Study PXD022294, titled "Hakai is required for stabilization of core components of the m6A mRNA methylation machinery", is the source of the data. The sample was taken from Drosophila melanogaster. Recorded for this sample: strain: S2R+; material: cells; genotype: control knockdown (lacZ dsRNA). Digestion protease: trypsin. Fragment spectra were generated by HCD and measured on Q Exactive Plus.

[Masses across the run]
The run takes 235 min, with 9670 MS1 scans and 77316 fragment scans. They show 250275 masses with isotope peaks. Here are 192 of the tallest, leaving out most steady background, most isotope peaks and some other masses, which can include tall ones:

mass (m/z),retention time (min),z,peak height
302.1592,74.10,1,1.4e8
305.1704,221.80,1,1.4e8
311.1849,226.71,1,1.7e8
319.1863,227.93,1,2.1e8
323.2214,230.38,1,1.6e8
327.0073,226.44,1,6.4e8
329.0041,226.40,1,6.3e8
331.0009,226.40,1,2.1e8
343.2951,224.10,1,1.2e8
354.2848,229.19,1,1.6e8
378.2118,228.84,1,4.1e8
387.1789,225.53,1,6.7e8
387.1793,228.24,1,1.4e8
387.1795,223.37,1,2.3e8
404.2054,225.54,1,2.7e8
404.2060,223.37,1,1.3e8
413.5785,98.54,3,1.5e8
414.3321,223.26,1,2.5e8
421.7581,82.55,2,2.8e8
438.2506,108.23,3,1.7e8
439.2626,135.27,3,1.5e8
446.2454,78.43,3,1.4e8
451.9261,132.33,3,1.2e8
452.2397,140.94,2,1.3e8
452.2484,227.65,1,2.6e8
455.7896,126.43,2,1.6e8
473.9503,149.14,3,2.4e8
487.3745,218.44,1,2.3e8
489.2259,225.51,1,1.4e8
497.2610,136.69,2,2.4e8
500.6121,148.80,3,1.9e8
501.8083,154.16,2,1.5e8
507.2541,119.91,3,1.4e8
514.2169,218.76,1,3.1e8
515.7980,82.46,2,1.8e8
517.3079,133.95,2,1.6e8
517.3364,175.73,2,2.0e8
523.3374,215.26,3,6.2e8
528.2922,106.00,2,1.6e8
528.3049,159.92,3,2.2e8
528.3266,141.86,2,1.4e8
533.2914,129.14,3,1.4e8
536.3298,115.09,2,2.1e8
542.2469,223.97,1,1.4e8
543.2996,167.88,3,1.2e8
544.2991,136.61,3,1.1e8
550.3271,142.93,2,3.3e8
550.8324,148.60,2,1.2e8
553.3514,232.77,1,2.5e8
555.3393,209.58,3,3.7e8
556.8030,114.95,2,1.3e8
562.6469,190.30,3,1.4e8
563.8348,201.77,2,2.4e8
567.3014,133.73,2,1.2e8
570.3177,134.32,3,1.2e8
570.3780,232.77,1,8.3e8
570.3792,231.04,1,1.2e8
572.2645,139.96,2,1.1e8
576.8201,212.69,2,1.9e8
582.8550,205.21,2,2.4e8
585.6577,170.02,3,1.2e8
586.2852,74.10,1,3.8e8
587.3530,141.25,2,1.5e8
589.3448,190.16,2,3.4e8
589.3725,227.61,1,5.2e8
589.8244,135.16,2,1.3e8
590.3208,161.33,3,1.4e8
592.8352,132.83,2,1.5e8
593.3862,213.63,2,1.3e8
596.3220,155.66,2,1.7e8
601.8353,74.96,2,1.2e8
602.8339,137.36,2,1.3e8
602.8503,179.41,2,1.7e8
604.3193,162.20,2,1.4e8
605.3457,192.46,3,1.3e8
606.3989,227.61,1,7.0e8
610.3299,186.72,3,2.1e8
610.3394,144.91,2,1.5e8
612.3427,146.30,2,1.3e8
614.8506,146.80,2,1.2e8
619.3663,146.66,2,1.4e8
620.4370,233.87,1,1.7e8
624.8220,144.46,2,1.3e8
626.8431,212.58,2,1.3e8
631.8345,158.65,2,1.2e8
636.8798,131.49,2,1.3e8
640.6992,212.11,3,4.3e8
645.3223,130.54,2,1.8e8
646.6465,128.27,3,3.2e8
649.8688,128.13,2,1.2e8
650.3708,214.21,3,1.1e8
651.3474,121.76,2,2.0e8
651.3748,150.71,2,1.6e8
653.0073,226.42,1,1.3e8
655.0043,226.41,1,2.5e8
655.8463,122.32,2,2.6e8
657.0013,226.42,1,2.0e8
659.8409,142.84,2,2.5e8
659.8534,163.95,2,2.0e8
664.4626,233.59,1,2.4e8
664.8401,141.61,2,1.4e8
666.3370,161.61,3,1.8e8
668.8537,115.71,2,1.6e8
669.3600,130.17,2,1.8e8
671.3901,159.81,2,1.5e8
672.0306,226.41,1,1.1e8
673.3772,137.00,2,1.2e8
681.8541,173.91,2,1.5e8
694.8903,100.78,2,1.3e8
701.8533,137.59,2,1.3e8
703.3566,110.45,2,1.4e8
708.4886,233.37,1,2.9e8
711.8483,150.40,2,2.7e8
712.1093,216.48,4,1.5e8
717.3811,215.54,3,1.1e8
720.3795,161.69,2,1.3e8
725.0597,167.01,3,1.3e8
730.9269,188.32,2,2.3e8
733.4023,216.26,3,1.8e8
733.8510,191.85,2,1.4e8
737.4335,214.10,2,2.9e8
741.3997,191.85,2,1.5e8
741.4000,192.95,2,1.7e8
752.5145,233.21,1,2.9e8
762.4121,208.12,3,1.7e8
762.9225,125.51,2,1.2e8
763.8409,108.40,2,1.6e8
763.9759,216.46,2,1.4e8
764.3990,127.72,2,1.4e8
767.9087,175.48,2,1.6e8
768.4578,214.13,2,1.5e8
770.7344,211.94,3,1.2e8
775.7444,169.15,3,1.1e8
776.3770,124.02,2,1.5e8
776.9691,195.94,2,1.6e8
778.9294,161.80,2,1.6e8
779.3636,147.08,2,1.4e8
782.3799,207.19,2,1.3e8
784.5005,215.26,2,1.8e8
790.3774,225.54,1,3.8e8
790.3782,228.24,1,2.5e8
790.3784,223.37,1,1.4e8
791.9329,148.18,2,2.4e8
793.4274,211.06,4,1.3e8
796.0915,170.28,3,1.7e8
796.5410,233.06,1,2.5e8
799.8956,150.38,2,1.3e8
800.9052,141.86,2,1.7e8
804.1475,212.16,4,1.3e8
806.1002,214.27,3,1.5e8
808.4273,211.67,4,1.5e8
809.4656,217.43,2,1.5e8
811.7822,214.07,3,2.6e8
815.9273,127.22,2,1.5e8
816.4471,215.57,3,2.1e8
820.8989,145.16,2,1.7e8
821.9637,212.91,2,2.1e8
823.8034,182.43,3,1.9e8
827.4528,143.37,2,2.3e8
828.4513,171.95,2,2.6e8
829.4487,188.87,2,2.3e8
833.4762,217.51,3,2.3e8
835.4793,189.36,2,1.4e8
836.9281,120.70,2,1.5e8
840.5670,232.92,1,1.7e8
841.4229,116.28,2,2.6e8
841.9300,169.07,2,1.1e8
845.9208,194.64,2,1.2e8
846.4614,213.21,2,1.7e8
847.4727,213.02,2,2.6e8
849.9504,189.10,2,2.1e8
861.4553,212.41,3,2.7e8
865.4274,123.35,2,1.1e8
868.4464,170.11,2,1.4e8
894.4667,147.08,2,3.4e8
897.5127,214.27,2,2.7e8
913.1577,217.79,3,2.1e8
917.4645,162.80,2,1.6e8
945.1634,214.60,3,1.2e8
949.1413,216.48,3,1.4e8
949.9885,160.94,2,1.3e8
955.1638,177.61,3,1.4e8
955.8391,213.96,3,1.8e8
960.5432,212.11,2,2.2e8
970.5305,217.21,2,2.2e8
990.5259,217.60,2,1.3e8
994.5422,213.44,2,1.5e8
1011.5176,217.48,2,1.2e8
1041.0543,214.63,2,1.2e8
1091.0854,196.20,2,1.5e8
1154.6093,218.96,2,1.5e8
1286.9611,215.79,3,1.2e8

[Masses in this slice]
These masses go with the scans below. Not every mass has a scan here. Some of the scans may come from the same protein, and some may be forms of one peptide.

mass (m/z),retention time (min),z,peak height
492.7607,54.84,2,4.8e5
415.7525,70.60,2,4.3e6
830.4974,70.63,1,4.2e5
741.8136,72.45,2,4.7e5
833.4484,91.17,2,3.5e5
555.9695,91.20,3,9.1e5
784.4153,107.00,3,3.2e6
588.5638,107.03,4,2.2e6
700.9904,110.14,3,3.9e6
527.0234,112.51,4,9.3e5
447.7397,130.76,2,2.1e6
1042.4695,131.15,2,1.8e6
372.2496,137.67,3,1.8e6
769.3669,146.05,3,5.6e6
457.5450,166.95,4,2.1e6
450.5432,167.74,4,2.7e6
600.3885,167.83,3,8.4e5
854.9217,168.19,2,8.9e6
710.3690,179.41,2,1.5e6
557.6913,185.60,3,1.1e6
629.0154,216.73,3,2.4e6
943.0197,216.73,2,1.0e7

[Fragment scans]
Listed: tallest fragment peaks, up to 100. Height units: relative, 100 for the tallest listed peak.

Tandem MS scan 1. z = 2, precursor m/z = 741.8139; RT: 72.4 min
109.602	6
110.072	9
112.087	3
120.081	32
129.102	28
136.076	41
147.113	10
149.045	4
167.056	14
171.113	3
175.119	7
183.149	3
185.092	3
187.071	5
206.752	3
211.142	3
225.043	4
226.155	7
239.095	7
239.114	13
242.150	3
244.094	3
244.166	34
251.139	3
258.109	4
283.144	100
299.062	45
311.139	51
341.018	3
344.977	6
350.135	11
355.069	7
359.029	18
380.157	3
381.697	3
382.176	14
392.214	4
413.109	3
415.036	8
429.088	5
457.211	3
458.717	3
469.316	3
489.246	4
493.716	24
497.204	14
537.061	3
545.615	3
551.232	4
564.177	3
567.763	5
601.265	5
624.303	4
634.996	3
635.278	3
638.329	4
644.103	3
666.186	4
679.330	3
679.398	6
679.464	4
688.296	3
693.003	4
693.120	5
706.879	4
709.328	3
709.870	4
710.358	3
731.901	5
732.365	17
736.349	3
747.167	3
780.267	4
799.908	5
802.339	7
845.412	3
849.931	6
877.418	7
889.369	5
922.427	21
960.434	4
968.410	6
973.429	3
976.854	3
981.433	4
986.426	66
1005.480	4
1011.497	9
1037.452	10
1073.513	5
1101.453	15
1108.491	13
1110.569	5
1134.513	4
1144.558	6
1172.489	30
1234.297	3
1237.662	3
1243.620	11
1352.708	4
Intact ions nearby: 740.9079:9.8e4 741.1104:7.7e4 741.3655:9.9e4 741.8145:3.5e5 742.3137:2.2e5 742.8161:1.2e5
Rank 1: FYADPSNSGSYM(+15.99)K
ID confidence: 0.99
Labelled peaks:
  120.081 Imm-F
  129.102 y1-H2O+
  136.076 Imm-Y
  147.113 y1+
  185.092 PS internal
  187.071 AD internal
  283.144 a2+
  311.139 b2+
  350.135 YAD internal
  382.176 b3+
  457.211 y3+
  493.716 y9++
  497.204 b4+
  551.232 y10++
  601.265 y5+
  624.303 y6-CH4SO+
  688.296 y6+
  802.339 y7+
  889.369 y8+
  922.427 y9-CH4SO+
  968.410 y9-H2O+
  986.426 y9+
  1037.452 y10-CH4SO+
  1101.453 y10+
  1108.491 y11-CH4SO+
  1172.489 y11+

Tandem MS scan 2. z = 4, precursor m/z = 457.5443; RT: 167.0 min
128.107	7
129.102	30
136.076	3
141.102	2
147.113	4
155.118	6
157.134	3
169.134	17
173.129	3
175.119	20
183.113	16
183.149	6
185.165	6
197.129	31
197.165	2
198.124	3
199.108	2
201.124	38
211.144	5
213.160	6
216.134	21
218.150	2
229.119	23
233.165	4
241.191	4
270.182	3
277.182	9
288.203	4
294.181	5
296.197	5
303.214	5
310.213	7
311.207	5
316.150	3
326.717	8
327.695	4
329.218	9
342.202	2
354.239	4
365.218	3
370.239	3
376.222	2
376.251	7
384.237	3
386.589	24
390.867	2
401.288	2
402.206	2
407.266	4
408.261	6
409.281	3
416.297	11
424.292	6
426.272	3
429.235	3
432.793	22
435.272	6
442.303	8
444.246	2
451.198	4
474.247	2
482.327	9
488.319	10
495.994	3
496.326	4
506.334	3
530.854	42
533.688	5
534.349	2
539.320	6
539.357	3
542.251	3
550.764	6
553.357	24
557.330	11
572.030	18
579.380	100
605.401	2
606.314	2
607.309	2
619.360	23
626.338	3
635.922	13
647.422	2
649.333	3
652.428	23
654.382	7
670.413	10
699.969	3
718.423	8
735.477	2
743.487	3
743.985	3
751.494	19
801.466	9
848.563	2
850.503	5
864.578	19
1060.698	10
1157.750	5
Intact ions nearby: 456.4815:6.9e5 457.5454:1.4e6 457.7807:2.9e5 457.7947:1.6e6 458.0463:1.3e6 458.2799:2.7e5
Rank 1: LDISKLPPVLVVHLKR
ID confidence: 0.99
Labelled peaks:
  169.134 PV-CO internal
  175.119 y1+
  183.149 LP-CO internal
  185.165 VL-CO internal
  197.129 PV internal
  198.124 SK-H2O internal
  201.124 a2+
  211.144 LP internal
  213.160 VL internal
  216.134 SK internal
  218.150 y5+++
  229.119 b2+
  277.182 y4++
  294.181 PPV internal
  303.214 y2+
  310.213 PVL internal
  311.207 ISK-H2O internal
  316.150 DIS internal
  326.717 y5++
  329.218 ISK internal
  342.202 b3+
  354.239 y9+++
  376.251 y6++
  384.237 b7++
  386.589 y10+++
  407.266 LPPV internal
  409.281 PVLV internal
  416.297 y3+
  426.272 SKLP internal
  429.235 b4+
  432.793 y7++
  442.303 ISKL internal
  444.246 DISK internal
  482.327 y8++
  495.994 y13+++
  496.326 y13+++ M+1
  506.334 PPVLV internal
  530.854 y9++
  533.688 y14+++
  539.320 b5-H2O+
  553.357 y4+
  557.330 b5+
  572.030 y15+++
  579.380 y10++
  605.401 PPVLVV internal
  635.922 y11++
  652.428 y5+
  670.413 b6+
  699.969 y12++
  743.487 y13++
  743.985 y13++ M+1
  751.494 y6+
  864.578 y7+
  1060.698 y9+
  1157.750 y10+

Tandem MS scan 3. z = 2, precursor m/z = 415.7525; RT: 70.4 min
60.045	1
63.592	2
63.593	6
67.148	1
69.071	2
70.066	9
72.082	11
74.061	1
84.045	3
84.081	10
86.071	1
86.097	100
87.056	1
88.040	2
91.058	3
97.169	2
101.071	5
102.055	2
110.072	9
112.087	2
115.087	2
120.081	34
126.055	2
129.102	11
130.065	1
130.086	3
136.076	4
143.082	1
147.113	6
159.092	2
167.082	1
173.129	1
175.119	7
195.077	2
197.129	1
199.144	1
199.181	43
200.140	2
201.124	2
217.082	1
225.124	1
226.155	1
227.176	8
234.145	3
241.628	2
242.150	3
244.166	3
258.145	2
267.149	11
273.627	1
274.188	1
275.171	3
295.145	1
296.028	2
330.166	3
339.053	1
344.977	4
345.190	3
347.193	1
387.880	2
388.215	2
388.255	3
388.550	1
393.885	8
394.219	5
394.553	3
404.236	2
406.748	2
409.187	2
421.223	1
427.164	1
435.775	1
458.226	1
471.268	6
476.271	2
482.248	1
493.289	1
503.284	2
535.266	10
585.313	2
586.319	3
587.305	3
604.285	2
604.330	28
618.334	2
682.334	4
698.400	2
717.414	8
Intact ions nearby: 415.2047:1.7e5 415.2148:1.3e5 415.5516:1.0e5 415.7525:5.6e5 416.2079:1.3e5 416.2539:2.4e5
Rank 1: LITDLQK
ID confidence: 0.90
Labelled peaks:
  74.061 Imm-T
  84.045 Imm-Q-NH3
  84.081 Imm-K-NH3
  86.097 Imm-L/I
  88.040 Imm-D
  101.071 Imm-Q
  129.102 y1-H2O+
  130.086 y1-NH3+
  147.113 y1+
  199.181 a2+
  217.082 TD internal
  227.176 b2+
  242.150 LQ internal
  258.145 y2-NH3+
  275.171 y2+
  330.166 ITD internal
  388.255 y3+
  406.748 prec-H2O++
  458.226 TDLQ internal
  503.284 y4+
  586.319 y5-H2O+
  587.305 y5-NH3+
  604.330 y5+
  717.414 y6+

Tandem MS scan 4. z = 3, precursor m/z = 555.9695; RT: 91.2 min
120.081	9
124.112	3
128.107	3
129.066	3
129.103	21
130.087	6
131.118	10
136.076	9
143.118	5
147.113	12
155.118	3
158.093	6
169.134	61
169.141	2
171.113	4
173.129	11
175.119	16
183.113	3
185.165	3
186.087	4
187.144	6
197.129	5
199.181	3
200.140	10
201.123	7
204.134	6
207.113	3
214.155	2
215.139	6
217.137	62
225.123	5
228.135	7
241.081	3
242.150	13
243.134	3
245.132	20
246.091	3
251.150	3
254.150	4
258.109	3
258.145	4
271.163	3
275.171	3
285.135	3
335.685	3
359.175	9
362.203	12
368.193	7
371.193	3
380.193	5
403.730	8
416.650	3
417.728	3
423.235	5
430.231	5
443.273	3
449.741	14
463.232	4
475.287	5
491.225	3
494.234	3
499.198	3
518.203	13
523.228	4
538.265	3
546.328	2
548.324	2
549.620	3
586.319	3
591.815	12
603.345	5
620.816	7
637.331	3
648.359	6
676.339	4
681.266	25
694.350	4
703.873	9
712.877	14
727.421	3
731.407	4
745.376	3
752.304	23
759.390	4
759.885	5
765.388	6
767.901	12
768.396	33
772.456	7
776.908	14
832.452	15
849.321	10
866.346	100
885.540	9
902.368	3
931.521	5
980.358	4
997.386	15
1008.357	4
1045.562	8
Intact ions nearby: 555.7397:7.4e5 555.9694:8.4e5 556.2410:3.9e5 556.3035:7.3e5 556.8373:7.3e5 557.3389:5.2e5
Rank 1: IQELHNVTQQLSQK
ID confidence: 0.99
Labelled peaks:
  129.103 y1-H2O+
  130.087 y1-NH3+
  147.113 y1+
  214.155 a2+
  225.123 b2-NH3+
  242.150 b2+
  258.145 y2-NH3+
  275.171 y2+
  362.203 y3+
  368.193 b6++
  371.193 b3+
  380.193 ELH internal
  417.728 b7++
  475.287 y4+
  494.234 ELHN internal
  586.319 y5-NH3+
  591.815 y10++
  603.345 y5+
  648.359 y11++
  703.873 y12-H2O++
  712.877 y12++
  731.407 y6+
  767.901 y13-H2O++
  768.396 y13-NH3++
  776.908 y13++
  832.452 y7+
  931.521 y8+
  1045.562 y9+
Probable co-eluting peptide: LMNAYC(+125.05)DR, charge 2, m/z 555.74; its peaks: y1+ 175.119, b2+ 245.132, b3+ 359.175, y3+ 518.203, y4+ 681.266, y5+ 752.304, y6+ 866.346, y7+ 997.386

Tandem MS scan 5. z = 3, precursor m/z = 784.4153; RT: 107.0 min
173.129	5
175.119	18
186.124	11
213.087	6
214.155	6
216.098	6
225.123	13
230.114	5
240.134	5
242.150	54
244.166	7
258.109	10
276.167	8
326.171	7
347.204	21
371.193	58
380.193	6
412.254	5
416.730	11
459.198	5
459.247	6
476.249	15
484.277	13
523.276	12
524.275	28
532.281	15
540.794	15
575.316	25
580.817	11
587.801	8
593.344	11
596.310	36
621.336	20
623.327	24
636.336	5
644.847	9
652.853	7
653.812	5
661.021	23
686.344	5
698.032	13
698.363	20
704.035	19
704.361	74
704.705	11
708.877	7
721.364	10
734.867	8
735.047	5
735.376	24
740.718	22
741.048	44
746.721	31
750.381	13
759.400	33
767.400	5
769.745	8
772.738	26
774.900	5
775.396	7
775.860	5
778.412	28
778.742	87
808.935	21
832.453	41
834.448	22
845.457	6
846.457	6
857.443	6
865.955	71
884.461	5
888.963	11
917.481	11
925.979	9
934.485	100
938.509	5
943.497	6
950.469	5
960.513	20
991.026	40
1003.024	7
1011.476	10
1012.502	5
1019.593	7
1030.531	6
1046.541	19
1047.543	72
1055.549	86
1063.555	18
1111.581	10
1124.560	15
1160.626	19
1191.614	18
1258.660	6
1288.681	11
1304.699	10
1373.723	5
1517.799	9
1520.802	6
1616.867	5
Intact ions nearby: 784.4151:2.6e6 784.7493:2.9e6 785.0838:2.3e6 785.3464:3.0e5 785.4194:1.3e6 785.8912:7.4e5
Relative to scan 4, this peptide measures about 685.34 Da heavier. Recurring here: that scan's b2+ and b3+. Moved by the same mass: that scan's y1+ to 832.453 (y7+ here), y2+ to 960.513 (y8+ here), y3+ to 1047.543 (y9+ here), y4+ to 1160.626 (y10+ here), y5+ to 1288.681 (y11+ here).
Rank 1: IQELHNVTQQLSQKEVEATR
ID confidence: 0.99
Labelled peaks:
  175.119 y1+
  214.155 a2+
  216.098 SQ internal
  225.123 b2-NH3+
  230.114 y4-NH3++
  242.150 b2+
  258.109 QE internal
  276.167 y2+
  347.204 y3+
  371.193 b3+
  380.193 ELH internal
  416.730 y7++
  459.247 b8-H2O++
  476.249 y4+
  484.277 b4+
  523.276 b9-H2O++
  524.275 y9++
  532.281 b9++
  575.316 y5+
  580.817 y10++
  587.801 b10-NH3++
  593.344 a5+
  596.310 b10++
  621.336 b5+
  636.336 y11-NH3++
  644.847 y11++
  652.853 b11++
  661.021 y17+++
  686.344 y6-H2O+
  704.035 y18+++
  704.361 y6+
  708.877 y12++
  735.376 b6+
  746.721 y19+++
  759.400 y13++
  778.412 prec-H2O+++
  778.742 prec-NH3+++
  808.935 y14++
  832.453 y7+
  834.448 b7+
  857.443 y15-NH3++
  865.955 y15++
  888.963 b15++
  917.481 b8-H2O+
  925.979 y16-NH3++
  934.485 y16++
  938.509 b16++
  960.513 y8+
  991.026 y17++
  1003.024 b17++
  1047.543 y9+
  1055.549 y18++
  1063.555 b9+
  1160.626 y10+
  1191.614 b10+
  1288.681 y11+
  1304.699 b11+
  1373.723 b12-H2O+
  1517.799 y13+
  1616.867 y14+

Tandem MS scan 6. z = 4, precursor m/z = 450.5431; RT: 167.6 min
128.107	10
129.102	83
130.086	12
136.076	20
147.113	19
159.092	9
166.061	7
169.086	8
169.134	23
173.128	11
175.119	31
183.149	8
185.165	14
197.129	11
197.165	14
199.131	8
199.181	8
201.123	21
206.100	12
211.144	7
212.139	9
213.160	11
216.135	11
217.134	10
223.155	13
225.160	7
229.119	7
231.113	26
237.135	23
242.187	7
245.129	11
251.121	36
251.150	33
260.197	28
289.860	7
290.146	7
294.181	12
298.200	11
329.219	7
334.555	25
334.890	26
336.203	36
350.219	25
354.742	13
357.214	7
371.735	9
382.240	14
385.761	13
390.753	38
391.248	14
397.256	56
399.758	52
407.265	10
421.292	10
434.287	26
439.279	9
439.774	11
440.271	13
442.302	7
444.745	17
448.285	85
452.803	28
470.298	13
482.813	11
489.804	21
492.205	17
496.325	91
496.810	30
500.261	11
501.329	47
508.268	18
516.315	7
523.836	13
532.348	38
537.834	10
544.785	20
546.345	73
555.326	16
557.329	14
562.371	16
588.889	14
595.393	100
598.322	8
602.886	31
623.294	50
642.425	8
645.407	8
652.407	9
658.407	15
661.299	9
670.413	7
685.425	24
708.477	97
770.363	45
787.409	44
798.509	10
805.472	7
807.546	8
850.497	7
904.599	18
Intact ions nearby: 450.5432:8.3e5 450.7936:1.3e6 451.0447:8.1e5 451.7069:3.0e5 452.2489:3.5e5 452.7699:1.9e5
Rank 1: KLDISKLPPVLVVHLK
ID confidence: 0.99
Labelled peaks:
  129.102 y1-H2O+
  130.086 y1-NH3+
  147.113 y1+
  169.134 PV-CO internal
  173.128 IS-CO internal
  183.149 LP-CO internal
  185.165 VL-CO internal
  197.129 PV internal
  199.131 y3++
  201.123 IS internal
  211.144 LP internal
  213.160 VL internal
  216.135 SK internal
  223.155 HL-CO internal
  225.160 b2-NH3+
  229.119 LD internal
  237.135 VH internal
  242.187 b2+
  251.150 HL internal
  260.197 y2+
  294.181 PPV internal
  298.200 y5++
  329.219 a3+
  334.555 y9+++
  334.890 y9+++ M+1
  336.203 VVH internal
  350.219 VHL internal
  354.742 y6++
  357.214 b3+
  390.753 b7-H2O++
  391.248 b7-NH3++
  397.256 y3+
  399.758 b7++
  407.265 LPPV internal
  439.279 b8-H2O++
  439.774 b8-NH3++
  442.302 a4+
  448.285 b8++
  452.803 y8++
  470.298 b4+
  496.325 y4+
  496.810 b9++
  501.329 y9++
  537.834 b10-NH3++
  546.345 b10++
  557.329 b5+
  595.393 y5+
  602.886 b11++
  645.407 PVLVVH internal
  685.425 b6+
  708.477 y6+
  798.509 b7+
  807.546 y7+
  904.599 y8+

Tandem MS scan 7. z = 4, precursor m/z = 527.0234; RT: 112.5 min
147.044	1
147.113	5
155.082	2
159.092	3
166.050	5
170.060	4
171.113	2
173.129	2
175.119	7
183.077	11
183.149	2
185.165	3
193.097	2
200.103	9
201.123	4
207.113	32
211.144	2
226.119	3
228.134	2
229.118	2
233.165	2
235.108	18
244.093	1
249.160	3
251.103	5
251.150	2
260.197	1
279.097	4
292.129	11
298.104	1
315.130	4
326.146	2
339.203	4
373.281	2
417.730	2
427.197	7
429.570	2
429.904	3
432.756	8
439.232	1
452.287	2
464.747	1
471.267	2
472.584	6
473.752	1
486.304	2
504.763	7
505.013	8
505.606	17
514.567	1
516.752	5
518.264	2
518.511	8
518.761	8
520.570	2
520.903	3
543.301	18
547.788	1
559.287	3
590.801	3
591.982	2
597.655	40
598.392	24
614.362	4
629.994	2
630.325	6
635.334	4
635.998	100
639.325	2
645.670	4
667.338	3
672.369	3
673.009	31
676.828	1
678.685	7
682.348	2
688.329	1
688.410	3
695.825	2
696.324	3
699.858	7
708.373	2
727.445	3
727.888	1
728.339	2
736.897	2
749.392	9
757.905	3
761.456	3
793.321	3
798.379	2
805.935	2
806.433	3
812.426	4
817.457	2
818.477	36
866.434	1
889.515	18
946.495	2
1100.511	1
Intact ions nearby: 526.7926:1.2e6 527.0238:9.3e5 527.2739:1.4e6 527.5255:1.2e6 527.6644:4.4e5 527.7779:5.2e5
Rank 1: AQDYIVENNRLREELSR
ID confidence: 0.80
Runners-up: something unlisted - 0.20
Labelled peaks:
  175.119 y1+
  183.077 b2-NH3+
  200.103 b2+
  298.104 b3-NH3+
  315.130 b3+
  429.570 y10+++
  472.584 y11+++
  505.606 y12+++
  543.301 y13+++
  597.655 y14+++
  635.334 y10-NH3++
  635.998 y15+++
  678.685 y16+++
  699.858 y11-NH3++
  708.373 y11++
  749.392 y12-NH3++
  757.905 y12++
  805.935 y13-NH3++
  806.433 y13-NH3++ M+1

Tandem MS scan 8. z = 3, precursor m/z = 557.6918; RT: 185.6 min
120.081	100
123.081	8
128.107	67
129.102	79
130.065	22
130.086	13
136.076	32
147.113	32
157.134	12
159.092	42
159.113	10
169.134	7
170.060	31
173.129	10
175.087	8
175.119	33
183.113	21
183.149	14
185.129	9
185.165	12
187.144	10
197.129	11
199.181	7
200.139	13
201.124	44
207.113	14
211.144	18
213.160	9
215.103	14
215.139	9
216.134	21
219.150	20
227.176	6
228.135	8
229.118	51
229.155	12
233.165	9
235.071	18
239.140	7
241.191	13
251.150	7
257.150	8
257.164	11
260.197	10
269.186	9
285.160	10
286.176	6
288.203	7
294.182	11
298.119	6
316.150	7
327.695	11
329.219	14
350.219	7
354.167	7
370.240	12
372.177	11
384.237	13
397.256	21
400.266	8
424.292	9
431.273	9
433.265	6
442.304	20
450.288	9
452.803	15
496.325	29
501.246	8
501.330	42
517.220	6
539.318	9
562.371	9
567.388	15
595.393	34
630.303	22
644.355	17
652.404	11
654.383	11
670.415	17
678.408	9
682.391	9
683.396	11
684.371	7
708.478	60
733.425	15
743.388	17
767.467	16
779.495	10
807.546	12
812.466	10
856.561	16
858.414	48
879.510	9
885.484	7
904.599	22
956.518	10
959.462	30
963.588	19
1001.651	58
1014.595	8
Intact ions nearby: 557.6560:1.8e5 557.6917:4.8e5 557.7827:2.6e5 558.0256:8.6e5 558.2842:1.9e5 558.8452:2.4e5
Relative to scan 6, this peptide measures about 128.09 Da lighter. Shared peaks include scan 6's y3+, y4+, y5+, y6+, y7+, y8+, y8++ and y9++. Shifted by that mass, divided by the ion's charge: that scan's b3+ to 229.118 (b2+ here), b7+ to 670.415 (b6+ here), b8++ to 384.237 (b7++ here).
Rank 1: LDISKLPPVLVVHLK
ID confidence: 0.99
Labelled peaks:
  129.102 y1-H2O+
  130.086 y1-NH3+
  147.113 y1+
  201.124 a2+
  229.118 b2+
  260.197 y2+
  294.182 PPV internal
  316.150 DIS internal
  329.219 ISK internal
  350.219 VHL internal
  384.237 b7++
  397.256 y3+
  442.304 ISKL internal
  452.803 y8++
  496.325 y4+
  501.330 y9++
  539.318 b5-H2O+
  595.393 y5+
  652.404 b6-H2O+
  670.415 b6+
  708.478 y6+
  767.467 b7+
  779.495 y14++
  807.546 y7+
  904.599 y8+
  963.588 b9+
  1001.651 y9+

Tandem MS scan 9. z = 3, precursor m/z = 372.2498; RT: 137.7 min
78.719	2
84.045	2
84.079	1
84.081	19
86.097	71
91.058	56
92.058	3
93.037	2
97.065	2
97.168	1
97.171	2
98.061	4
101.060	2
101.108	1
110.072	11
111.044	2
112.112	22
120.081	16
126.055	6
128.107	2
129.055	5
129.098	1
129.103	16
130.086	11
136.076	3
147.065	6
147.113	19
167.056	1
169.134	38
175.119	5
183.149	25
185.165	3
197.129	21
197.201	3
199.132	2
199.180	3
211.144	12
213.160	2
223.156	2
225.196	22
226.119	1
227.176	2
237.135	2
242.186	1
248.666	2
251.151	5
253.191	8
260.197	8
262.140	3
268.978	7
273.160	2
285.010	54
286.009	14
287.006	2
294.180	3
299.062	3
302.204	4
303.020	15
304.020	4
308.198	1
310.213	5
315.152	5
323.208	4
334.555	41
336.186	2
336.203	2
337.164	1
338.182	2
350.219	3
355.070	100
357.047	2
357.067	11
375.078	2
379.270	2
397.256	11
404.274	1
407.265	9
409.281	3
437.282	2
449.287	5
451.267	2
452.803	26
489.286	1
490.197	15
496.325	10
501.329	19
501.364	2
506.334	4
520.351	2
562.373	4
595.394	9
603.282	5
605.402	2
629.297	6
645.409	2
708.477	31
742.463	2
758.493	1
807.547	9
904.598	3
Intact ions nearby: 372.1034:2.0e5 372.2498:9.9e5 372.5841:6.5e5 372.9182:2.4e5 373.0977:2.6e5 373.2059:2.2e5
Relative to scan 8, the neutral mass is about 556.33 Da lighter. The peaks in common include that scan's y3+, y4+, y5+, y6+, y7+, y8+, y8++ and y9++. Moved by the same mass: that scan's b7+ to 211.144 (b2+ here), b9+ to 407.265 (b4+ here).
Rank 1: LPPVLVVHLK
ID confidence: 0.99
Labelled peaks:
  84.081 Imm-K-NH3
  86.097 Imm-L/I
  101.108 Imm-K
  110.072 Imm-H
  129.103 y1-H2O+
  130.086 y1-NH3+
  147.113 y1+
  183.149 a2+
  199.132 y3++
  211.144 b2+
  242.186 y2-H2O+
  248.666 y4++
  260.197 y2+
  294.180 PPV internal
  302.204 y8+++
  308.198 b3+
  310.213 PVL internal
  334.555 y9+++
  336.203 VVH internal
  350.219 VHL internal
  379.270 a4+
  397.256 y3+
  404.274 y7++
  407.265 b4+
  409.281 PVLV internal
  449.287 LVVH internal
  452.803 y8++
  496.325 y4+
  501.329 y9++
  506.334 PPVLV internal
  520.351 b5+
  595.394 y5+
  605.402 PPVLVV internal
  645.409 PVLVVH internal
  708.477 y6+
  807.547 y7+
  904.598 y8+

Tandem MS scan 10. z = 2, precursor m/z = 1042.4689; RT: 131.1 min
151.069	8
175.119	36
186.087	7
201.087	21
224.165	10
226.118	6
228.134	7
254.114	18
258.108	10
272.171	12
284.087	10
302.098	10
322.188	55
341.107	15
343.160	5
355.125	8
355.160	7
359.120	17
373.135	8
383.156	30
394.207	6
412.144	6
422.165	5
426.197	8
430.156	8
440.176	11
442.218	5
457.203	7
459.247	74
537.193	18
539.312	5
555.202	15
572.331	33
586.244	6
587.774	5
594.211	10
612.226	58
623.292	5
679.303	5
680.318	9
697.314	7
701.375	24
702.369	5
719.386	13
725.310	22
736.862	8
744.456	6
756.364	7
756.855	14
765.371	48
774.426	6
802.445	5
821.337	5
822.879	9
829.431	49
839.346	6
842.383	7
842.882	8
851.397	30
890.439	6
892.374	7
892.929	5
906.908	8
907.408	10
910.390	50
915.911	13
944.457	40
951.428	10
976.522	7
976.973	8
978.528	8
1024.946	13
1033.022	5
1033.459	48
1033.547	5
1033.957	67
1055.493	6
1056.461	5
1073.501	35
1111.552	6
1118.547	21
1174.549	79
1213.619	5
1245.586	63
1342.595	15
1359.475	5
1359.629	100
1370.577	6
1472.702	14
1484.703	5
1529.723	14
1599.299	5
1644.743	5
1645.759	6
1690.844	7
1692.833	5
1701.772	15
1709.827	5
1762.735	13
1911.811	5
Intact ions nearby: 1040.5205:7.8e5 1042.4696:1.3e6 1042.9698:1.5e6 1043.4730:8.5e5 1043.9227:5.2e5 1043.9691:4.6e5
Rank 1: (-17.03)-QAAEGDGLNATEDQELHFR
ID confidence: 0.99
Labelled peaks:
  175.119 y1+
  186.087 NA internal
  201.087 AE internal
  226.118 a3+
  228.134 LN internal
  254.114 b3+
  258.108 QE internal
  284.087 EGD-H2O internal
  302.098 EGD internal
  322.188 y2+
  343.160 GDGL internal
  355.125 EDQ-H2O internal
  355.160 a4+
  359.120 EGDG internal
  373.135 EDQ internal
  383.156 b4+
  422.165 b5-H2O+
  440.176 b5+
  442.218 y3-NH3+
  459.247 y3+
  537.193 b6-H2O+
  555.202 b6+
  572.331 y4+
  587.774 y9++
  594.211 b7-H2O+
  612.226 b7+
  623.292 y10++
  680.318 y11++
  697.314 a8+
  701.375 y5+
  725.310 b8+
  736.862 y12++
  756.364 y13-H2O++
  756.855 y13-NH3++
  765.371 y13++
  821.337 b9-H2O+
  822.879 y14++
  829.431 y6+
  839.346 b9+
  842.383 y15-H2O++
  842.882 y15-NH3++
  851.397 y15++
  892.374 b10-H2O+
  906.908 y16-H2O++
  907.408 y16-NH3++
  910.390 b10+
  915.911 y16++
  944.457 y7+
  951.428 y17++
  1033.459 prec-H2O++
  1033.957 prec-NH3++
  1055.493 y8-H2O+
  1056.461 y8-NH3+
  1073.501 y8+
  1174.549 y9+
  1245.586 y10+
  1342.595 y11-NH3+
  1359.629 y11+
  1472.702 y12+
  1529.723 y13+
  1644.743 y14+
  1645.759 y14+ M+1
  1701.772 y15+
  1762.735 b17+

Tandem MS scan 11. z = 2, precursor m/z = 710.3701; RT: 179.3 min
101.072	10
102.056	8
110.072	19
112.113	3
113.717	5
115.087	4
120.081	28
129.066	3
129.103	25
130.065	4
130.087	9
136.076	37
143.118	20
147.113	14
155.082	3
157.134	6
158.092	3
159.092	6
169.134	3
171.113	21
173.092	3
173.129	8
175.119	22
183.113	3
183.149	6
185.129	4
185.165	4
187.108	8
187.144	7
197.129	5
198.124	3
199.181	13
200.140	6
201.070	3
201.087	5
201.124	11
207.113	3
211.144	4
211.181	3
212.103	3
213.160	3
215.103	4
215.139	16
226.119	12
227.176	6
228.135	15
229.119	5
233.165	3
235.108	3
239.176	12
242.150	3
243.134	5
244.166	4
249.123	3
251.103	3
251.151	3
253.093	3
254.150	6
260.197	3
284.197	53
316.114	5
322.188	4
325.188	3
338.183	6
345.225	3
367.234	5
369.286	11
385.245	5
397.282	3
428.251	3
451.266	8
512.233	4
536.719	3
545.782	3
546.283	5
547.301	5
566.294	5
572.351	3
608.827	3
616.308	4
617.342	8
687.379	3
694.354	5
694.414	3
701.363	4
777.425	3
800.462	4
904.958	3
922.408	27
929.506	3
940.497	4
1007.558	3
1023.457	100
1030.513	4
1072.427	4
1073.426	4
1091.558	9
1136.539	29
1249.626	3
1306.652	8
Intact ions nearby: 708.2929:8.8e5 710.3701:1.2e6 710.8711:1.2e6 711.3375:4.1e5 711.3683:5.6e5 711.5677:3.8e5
Rank 1: LGLITC(+125.05)QDLYR
ID confidence: 0.99
Labelled peaks:
  101.072 Imm-Q
  136.076 Imm-Y
  143.118 a2+
  158.092 y1-NH3+
  171.113 b2+
  175.119 y1+
  187.144 IT-CO internal
  197.129 IT-H2O internal
  199.181 LI-CO internal
  201.124 DL-CO internal
  215.139 IT internal
  227.176 LI internal
  229.119 DL internal
  284.197 b3+
  338.183 y2+
  369.286 a4+
  385.245 GLIT internal
  397.282 b4+
  451.266 y3+
  512.233 y7++
  566.294 y4+
  616.308 y9-H2O++
  694.354 y5+
  701.363 prec-H2O++
  922.408 y6+
  1023.457 y7+
  1136.539 y8+
  1249.626 y9+
  1306.652 y10+

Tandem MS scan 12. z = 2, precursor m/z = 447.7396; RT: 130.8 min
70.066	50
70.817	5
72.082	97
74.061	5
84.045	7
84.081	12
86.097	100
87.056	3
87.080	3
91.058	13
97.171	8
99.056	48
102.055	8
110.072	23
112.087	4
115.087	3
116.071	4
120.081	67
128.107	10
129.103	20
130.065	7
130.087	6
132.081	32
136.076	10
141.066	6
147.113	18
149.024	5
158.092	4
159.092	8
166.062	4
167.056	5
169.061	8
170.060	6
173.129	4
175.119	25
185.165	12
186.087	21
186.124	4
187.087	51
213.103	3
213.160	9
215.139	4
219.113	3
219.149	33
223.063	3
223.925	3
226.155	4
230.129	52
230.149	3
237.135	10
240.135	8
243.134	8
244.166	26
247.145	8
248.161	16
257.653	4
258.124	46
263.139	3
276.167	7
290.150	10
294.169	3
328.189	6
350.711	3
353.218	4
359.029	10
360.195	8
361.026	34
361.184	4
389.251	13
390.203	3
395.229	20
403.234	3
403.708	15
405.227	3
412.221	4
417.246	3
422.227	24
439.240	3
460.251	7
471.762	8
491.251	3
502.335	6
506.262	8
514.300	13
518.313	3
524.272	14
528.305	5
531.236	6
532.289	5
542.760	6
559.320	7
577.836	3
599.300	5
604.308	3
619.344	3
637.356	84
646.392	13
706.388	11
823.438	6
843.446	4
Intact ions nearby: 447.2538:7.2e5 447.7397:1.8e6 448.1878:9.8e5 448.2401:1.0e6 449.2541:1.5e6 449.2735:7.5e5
Rank 1: AWLEFTK
ID confidence: 0.99
Labelled peaks:
  74.061 Imm-T
  84.045 Imm-E-H2O
  84.081 Imm-K-NH3
  86.097 Imm-L/I
  102.055 Imm-E
  120.081 Imm-F
  129.103 y1-H2O+
  130.087 y1-NH3+
  147.113 y1+
  159.092 Imm-W
  230.129 a2+
  230.149 y2-H2O+
  248.161 y2+
  258.124 b2+
  390.203 LEF internal
  395.229 y3+
  403.708 y6-NH3++
  412.221 y6++
  491.251 LEFT internal
  506.262 y4-H2O+
  524.272 y4+
  619.344 y5-H2O+
  637.356 y5+
  823.438 y6+

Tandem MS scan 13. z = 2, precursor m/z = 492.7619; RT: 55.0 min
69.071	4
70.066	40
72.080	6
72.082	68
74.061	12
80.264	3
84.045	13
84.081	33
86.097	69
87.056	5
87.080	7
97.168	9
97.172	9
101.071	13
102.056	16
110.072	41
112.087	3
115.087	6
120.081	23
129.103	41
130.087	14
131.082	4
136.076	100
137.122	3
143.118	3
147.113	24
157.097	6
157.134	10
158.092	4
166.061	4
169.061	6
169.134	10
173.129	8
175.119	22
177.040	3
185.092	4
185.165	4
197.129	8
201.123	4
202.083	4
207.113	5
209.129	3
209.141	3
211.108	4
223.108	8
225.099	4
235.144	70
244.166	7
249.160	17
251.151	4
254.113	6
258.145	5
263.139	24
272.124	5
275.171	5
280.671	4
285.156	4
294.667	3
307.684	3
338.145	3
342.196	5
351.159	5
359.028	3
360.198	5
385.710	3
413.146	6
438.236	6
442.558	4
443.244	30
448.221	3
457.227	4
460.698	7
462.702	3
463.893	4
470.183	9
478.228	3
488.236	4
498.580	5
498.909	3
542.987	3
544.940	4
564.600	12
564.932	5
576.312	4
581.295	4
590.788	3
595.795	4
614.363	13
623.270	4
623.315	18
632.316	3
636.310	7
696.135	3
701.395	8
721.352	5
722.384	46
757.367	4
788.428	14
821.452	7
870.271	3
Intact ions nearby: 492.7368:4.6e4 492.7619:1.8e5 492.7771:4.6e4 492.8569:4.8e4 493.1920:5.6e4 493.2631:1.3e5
Rank 1: YVVGQYQK
ID confidence: 0.99
Labelled peaks:
  72.082 Imm-V
  84.045 Imm-Q-NH3
  84.081 Imm-K-NH3
  101.071 Imm-Q
  129.103 y1-H2O+
  130.087 y1-NH3+
  136.076 Imm-Y
  147.113 y1+
  235.144 a2+
  258.145 y2-NH3+
  263.139 b2+
  275.171 y2+
  285.156 VGQ internal
  438.236 y3+
  448.221 VGQY internal
  623.315 y5+
  722.384 y6+
  821.452 y7+

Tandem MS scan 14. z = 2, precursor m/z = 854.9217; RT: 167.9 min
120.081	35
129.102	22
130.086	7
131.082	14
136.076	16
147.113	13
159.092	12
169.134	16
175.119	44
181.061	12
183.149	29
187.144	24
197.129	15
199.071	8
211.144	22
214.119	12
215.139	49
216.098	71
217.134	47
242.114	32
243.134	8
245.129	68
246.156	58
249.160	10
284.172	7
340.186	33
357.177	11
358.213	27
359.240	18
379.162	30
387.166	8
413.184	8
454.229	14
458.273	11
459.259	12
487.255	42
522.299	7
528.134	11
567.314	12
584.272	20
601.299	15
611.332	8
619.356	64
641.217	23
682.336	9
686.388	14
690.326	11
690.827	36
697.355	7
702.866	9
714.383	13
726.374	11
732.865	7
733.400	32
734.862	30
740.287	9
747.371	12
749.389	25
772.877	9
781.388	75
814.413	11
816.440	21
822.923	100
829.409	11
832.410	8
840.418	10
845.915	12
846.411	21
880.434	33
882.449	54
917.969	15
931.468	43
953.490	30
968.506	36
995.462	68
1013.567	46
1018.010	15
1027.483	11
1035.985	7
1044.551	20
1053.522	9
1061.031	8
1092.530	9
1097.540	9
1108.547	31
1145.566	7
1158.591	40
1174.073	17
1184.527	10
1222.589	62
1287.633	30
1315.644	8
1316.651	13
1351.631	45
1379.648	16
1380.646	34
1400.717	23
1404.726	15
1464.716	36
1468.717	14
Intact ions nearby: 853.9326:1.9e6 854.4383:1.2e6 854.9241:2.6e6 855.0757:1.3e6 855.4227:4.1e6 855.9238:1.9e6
Rank 1: FPLENLDM(+15.99)NPYIAR
ID confidence: 0.99
Labelled peaks:
  120.081 Imm-F
  136.076 Imm-Y
  175.119 y1+
  217.134 a2+
  245.129 b2+
  246.156 y2+
  340.186 PLE internal
  357.177 LEN internal
  358.213 b3+
  359.240 y3+
  454.229 PLEN internal
  459.259 a4+
  487.255 b4+
  522.299 y4+
  567.314 PLENL internal
  584.272 b5-NH3+
  601.299 b5+
  619.356 y5+
  682.336 PLENLD internal
  686.388 a6+
  697.355 b6-NH3+
  714.383 b6+
  732.865 y12++
  733.400 y6+
  749.389 y13-CH4SO++
  772.877 y13-NH3++
  781.388 y13++
  816.440 y7-CH4SO+
  822.923 prec-CH4SO++
  829.409 b7+
  845.915 prec-H2O++
  846.411 prec-NH3++
  880.434 y7+
  931.468 y8-CH4SO+
  995.462 y8+
  1044.551 y9-CH4SO+
  1108.547 y9+
  1158.591 y10-CH4SO+
  1222.589 y10+
  1287.633 y11-CH4SO+
  1351.631 y11+
  1400.717 y12-CH4SO+
  1464.716 y12+

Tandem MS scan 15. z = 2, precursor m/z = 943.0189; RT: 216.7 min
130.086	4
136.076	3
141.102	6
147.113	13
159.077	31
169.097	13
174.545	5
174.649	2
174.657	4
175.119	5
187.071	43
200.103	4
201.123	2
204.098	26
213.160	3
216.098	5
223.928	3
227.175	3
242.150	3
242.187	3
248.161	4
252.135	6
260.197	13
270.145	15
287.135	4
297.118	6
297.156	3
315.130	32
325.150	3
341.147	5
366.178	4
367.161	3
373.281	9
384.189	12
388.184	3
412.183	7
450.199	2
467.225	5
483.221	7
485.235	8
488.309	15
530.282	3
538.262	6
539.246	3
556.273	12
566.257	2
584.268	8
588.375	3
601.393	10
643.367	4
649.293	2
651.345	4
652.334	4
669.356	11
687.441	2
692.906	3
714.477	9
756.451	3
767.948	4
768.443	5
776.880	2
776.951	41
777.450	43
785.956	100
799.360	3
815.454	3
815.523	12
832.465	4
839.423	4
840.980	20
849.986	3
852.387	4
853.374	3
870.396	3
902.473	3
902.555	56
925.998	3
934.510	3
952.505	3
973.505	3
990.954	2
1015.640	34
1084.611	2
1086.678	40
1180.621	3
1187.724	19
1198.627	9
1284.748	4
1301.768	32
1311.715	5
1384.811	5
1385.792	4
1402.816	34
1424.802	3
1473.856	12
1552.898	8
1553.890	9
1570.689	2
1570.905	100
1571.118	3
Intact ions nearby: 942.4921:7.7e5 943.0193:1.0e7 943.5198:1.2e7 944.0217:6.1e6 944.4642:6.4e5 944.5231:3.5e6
Rank 1: DAQPATNTAISTLLDILK
ID confidence: 0.99
Labelled peaks:
  130.086 y1-NH3+
  141.102 PA-CO internal
  147.113 y1+
  159.077 a2+
  169.097 PA internal
  187.071 b2+
  200.103 AQ internal
  201.123 IS internal
  216.098 TN internal
  227.175 LL internal
  242.187 y2-H2O+
  252.135 PAT-H2O internal
  260.197 y2+
  270.145 PAT internal
  287.135 a3+
  297.118 b3-H2O+
  297.156 AQP internal
  315.130 b3+
  373.281 y3+
  384.189 a4+
  388.184 ATNT internal
  412.183 b4+
  483.221 b5+
  485.235 PATNT internal
  488.309 y4+
  556.273 a6+
  566.257 b6-H2O+
  584.268 b6+
  601.393 y5+
  692.906 y13-H2O++
  714.477 y6+
  776.951 y15-H2O++
  777.450 y15-NH3++
  785.956 y15++
  799.360 b8+
  815.523 y7+
  840.980 y16-H2O++
  849.986 y16++
  852.387 b9-H2O+
  853.374 b9-NH3+
  870.396 b9+
  902.555 y8+
  934.510 prec-NH3++
  1015.640 y9+
  1086.678 y10+
  1187.724 y11+
  1284.748 y12-NH3+
  1301.768 y12+
  1384.811 y13-H2O+
  1385.792 y13-NH3+
  1402.816 y13+
  1473.856 y14+
  1552.898 y15-H2O+
  1553.890 y15-NH3+
  1570.905 y15+

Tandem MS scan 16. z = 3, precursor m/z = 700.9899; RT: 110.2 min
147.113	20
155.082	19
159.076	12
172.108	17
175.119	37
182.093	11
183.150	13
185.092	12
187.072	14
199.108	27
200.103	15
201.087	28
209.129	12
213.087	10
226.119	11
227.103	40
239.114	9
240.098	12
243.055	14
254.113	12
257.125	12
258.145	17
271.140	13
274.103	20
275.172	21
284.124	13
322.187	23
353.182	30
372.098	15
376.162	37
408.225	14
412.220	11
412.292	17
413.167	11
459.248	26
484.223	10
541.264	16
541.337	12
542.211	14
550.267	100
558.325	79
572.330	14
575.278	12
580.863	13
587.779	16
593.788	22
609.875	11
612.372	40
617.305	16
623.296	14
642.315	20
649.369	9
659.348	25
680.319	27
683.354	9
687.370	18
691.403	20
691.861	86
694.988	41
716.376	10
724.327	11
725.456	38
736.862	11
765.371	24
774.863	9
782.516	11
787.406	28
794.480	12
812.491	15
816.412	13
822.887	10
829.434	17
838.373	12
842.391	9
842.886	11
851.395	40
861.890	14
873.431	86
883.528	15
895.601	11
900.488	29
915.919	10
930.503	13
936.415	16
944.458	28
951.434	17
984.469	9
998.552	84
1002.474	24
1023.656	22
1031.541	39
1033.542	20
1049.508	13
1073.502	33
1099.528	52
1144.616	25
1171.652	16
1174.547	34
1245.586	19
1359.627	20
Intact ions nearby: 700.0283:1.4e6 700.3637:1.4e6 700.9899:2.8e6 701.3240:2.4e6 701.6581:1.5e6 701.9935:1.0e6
Relative to scan 10, this peptide measures about 17.02 Da heavier. Shared peaks include scan 10's y11+, y11++, y12++, y13++, y14++, y15++, y16++ and y17++. Moved by the same mass: that scan's b3+ to 271.140.
Rank 1: QAAEGDGLNATEDQELHFR
ID confidence: 0.99
Labelled peaks:
  172.108 a2+
  175.119 y1+
  182.093 b2-H2O+
  200.103 b2+
  254.113 b3-NH3+
  271.140 b3+
  322.187 y2+
  459.248 y3+
  572.330 y4+
  587.779 y9++
  623.296 y10++
  680.319 y11++
  694.988 prec-H2O+++
  724.327 b8-H2O+
  736.862 y12++
  765.371 y13++
  822.887 y14++
  829.434 y6+
  838.373 b9-H2O+
  842.391 y15-H2O++
  842.886 y15-NH3++
  851.395 y15++
  915.919 y16++
  944.458 y7+
  951.434 y17++
  1073.502 y8+
  1174.547 y9+
  1245.586 y10+
  1359.627 y11+

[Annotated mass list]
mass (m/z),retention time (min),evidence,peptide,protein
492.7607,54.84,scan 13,YVVGQYQK,Usp8
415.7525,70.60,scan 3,LITDLQK,-
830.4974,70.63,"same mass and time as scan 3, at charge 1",LITDLQK,-
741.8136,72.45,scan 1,FYADPSNSGSYM(+15.99)K,Usp8
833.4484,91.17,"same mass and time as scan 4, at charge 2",IQELHNVTQQLSQK,Usp8
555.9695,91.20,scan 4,IQELHNVTQQLSQK,Usp8
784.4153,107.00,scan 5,IQELHNVTQQLSQKEVEATR,Usp8
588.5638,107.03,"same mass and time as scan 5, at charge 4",IQELHNVTQQLSQKEVEATR,Usp8
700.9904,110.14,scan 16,QAAEGDGLNATEDQELHFR,Usp8
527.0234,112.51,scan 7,AQDYIVENNRLREELSR (uncertain),"Usp8, if the peptide is right"
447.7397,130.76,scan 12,AWLEFTK,Usp8
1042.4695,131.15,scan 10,(-17.03)-QAAEGDGLNATEDQELHFR,Usp8
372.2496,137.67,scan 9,LPPVLVVHLK,Usp8
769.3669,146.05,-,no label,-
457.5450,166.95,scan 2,LDISKLPPVLVVHLKR,Usp8
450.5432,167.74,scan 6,KLDISKLPPVLVVHLK,Usp8
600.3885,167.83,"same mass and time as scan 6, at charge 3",KLDISKLPPVLVVHLK,Usp8
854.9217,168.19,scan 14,FPLENLDM(+15.99)NPYIAR,Usp8
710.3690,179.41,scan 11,LGLITC(+125.05)QDLYR,Usp8
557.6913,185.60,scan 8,LDISKLPPVLVVHLK,Usp8
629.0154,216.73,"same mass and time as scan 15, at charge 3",DAQPATNTAISTLLDILK,Usp8
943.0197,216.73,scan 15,DAQPATNTAISTLLDILK,Usp8

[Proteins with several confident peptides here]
- Scans 1, 2, 4, 5, 6, 8, 9, 10, 11, 12, 13, 14, 15 and 16: 13 peptides of Ubiquitin carboxyl-terminal hydrolase (Usp8, Q8MQX4). These scans cover residues 146-156, 231-248, 381-399, 424-443, 636-643, 686-692, 771-800 and 807-820 of its 896 residues. Scan 7 may belong here too.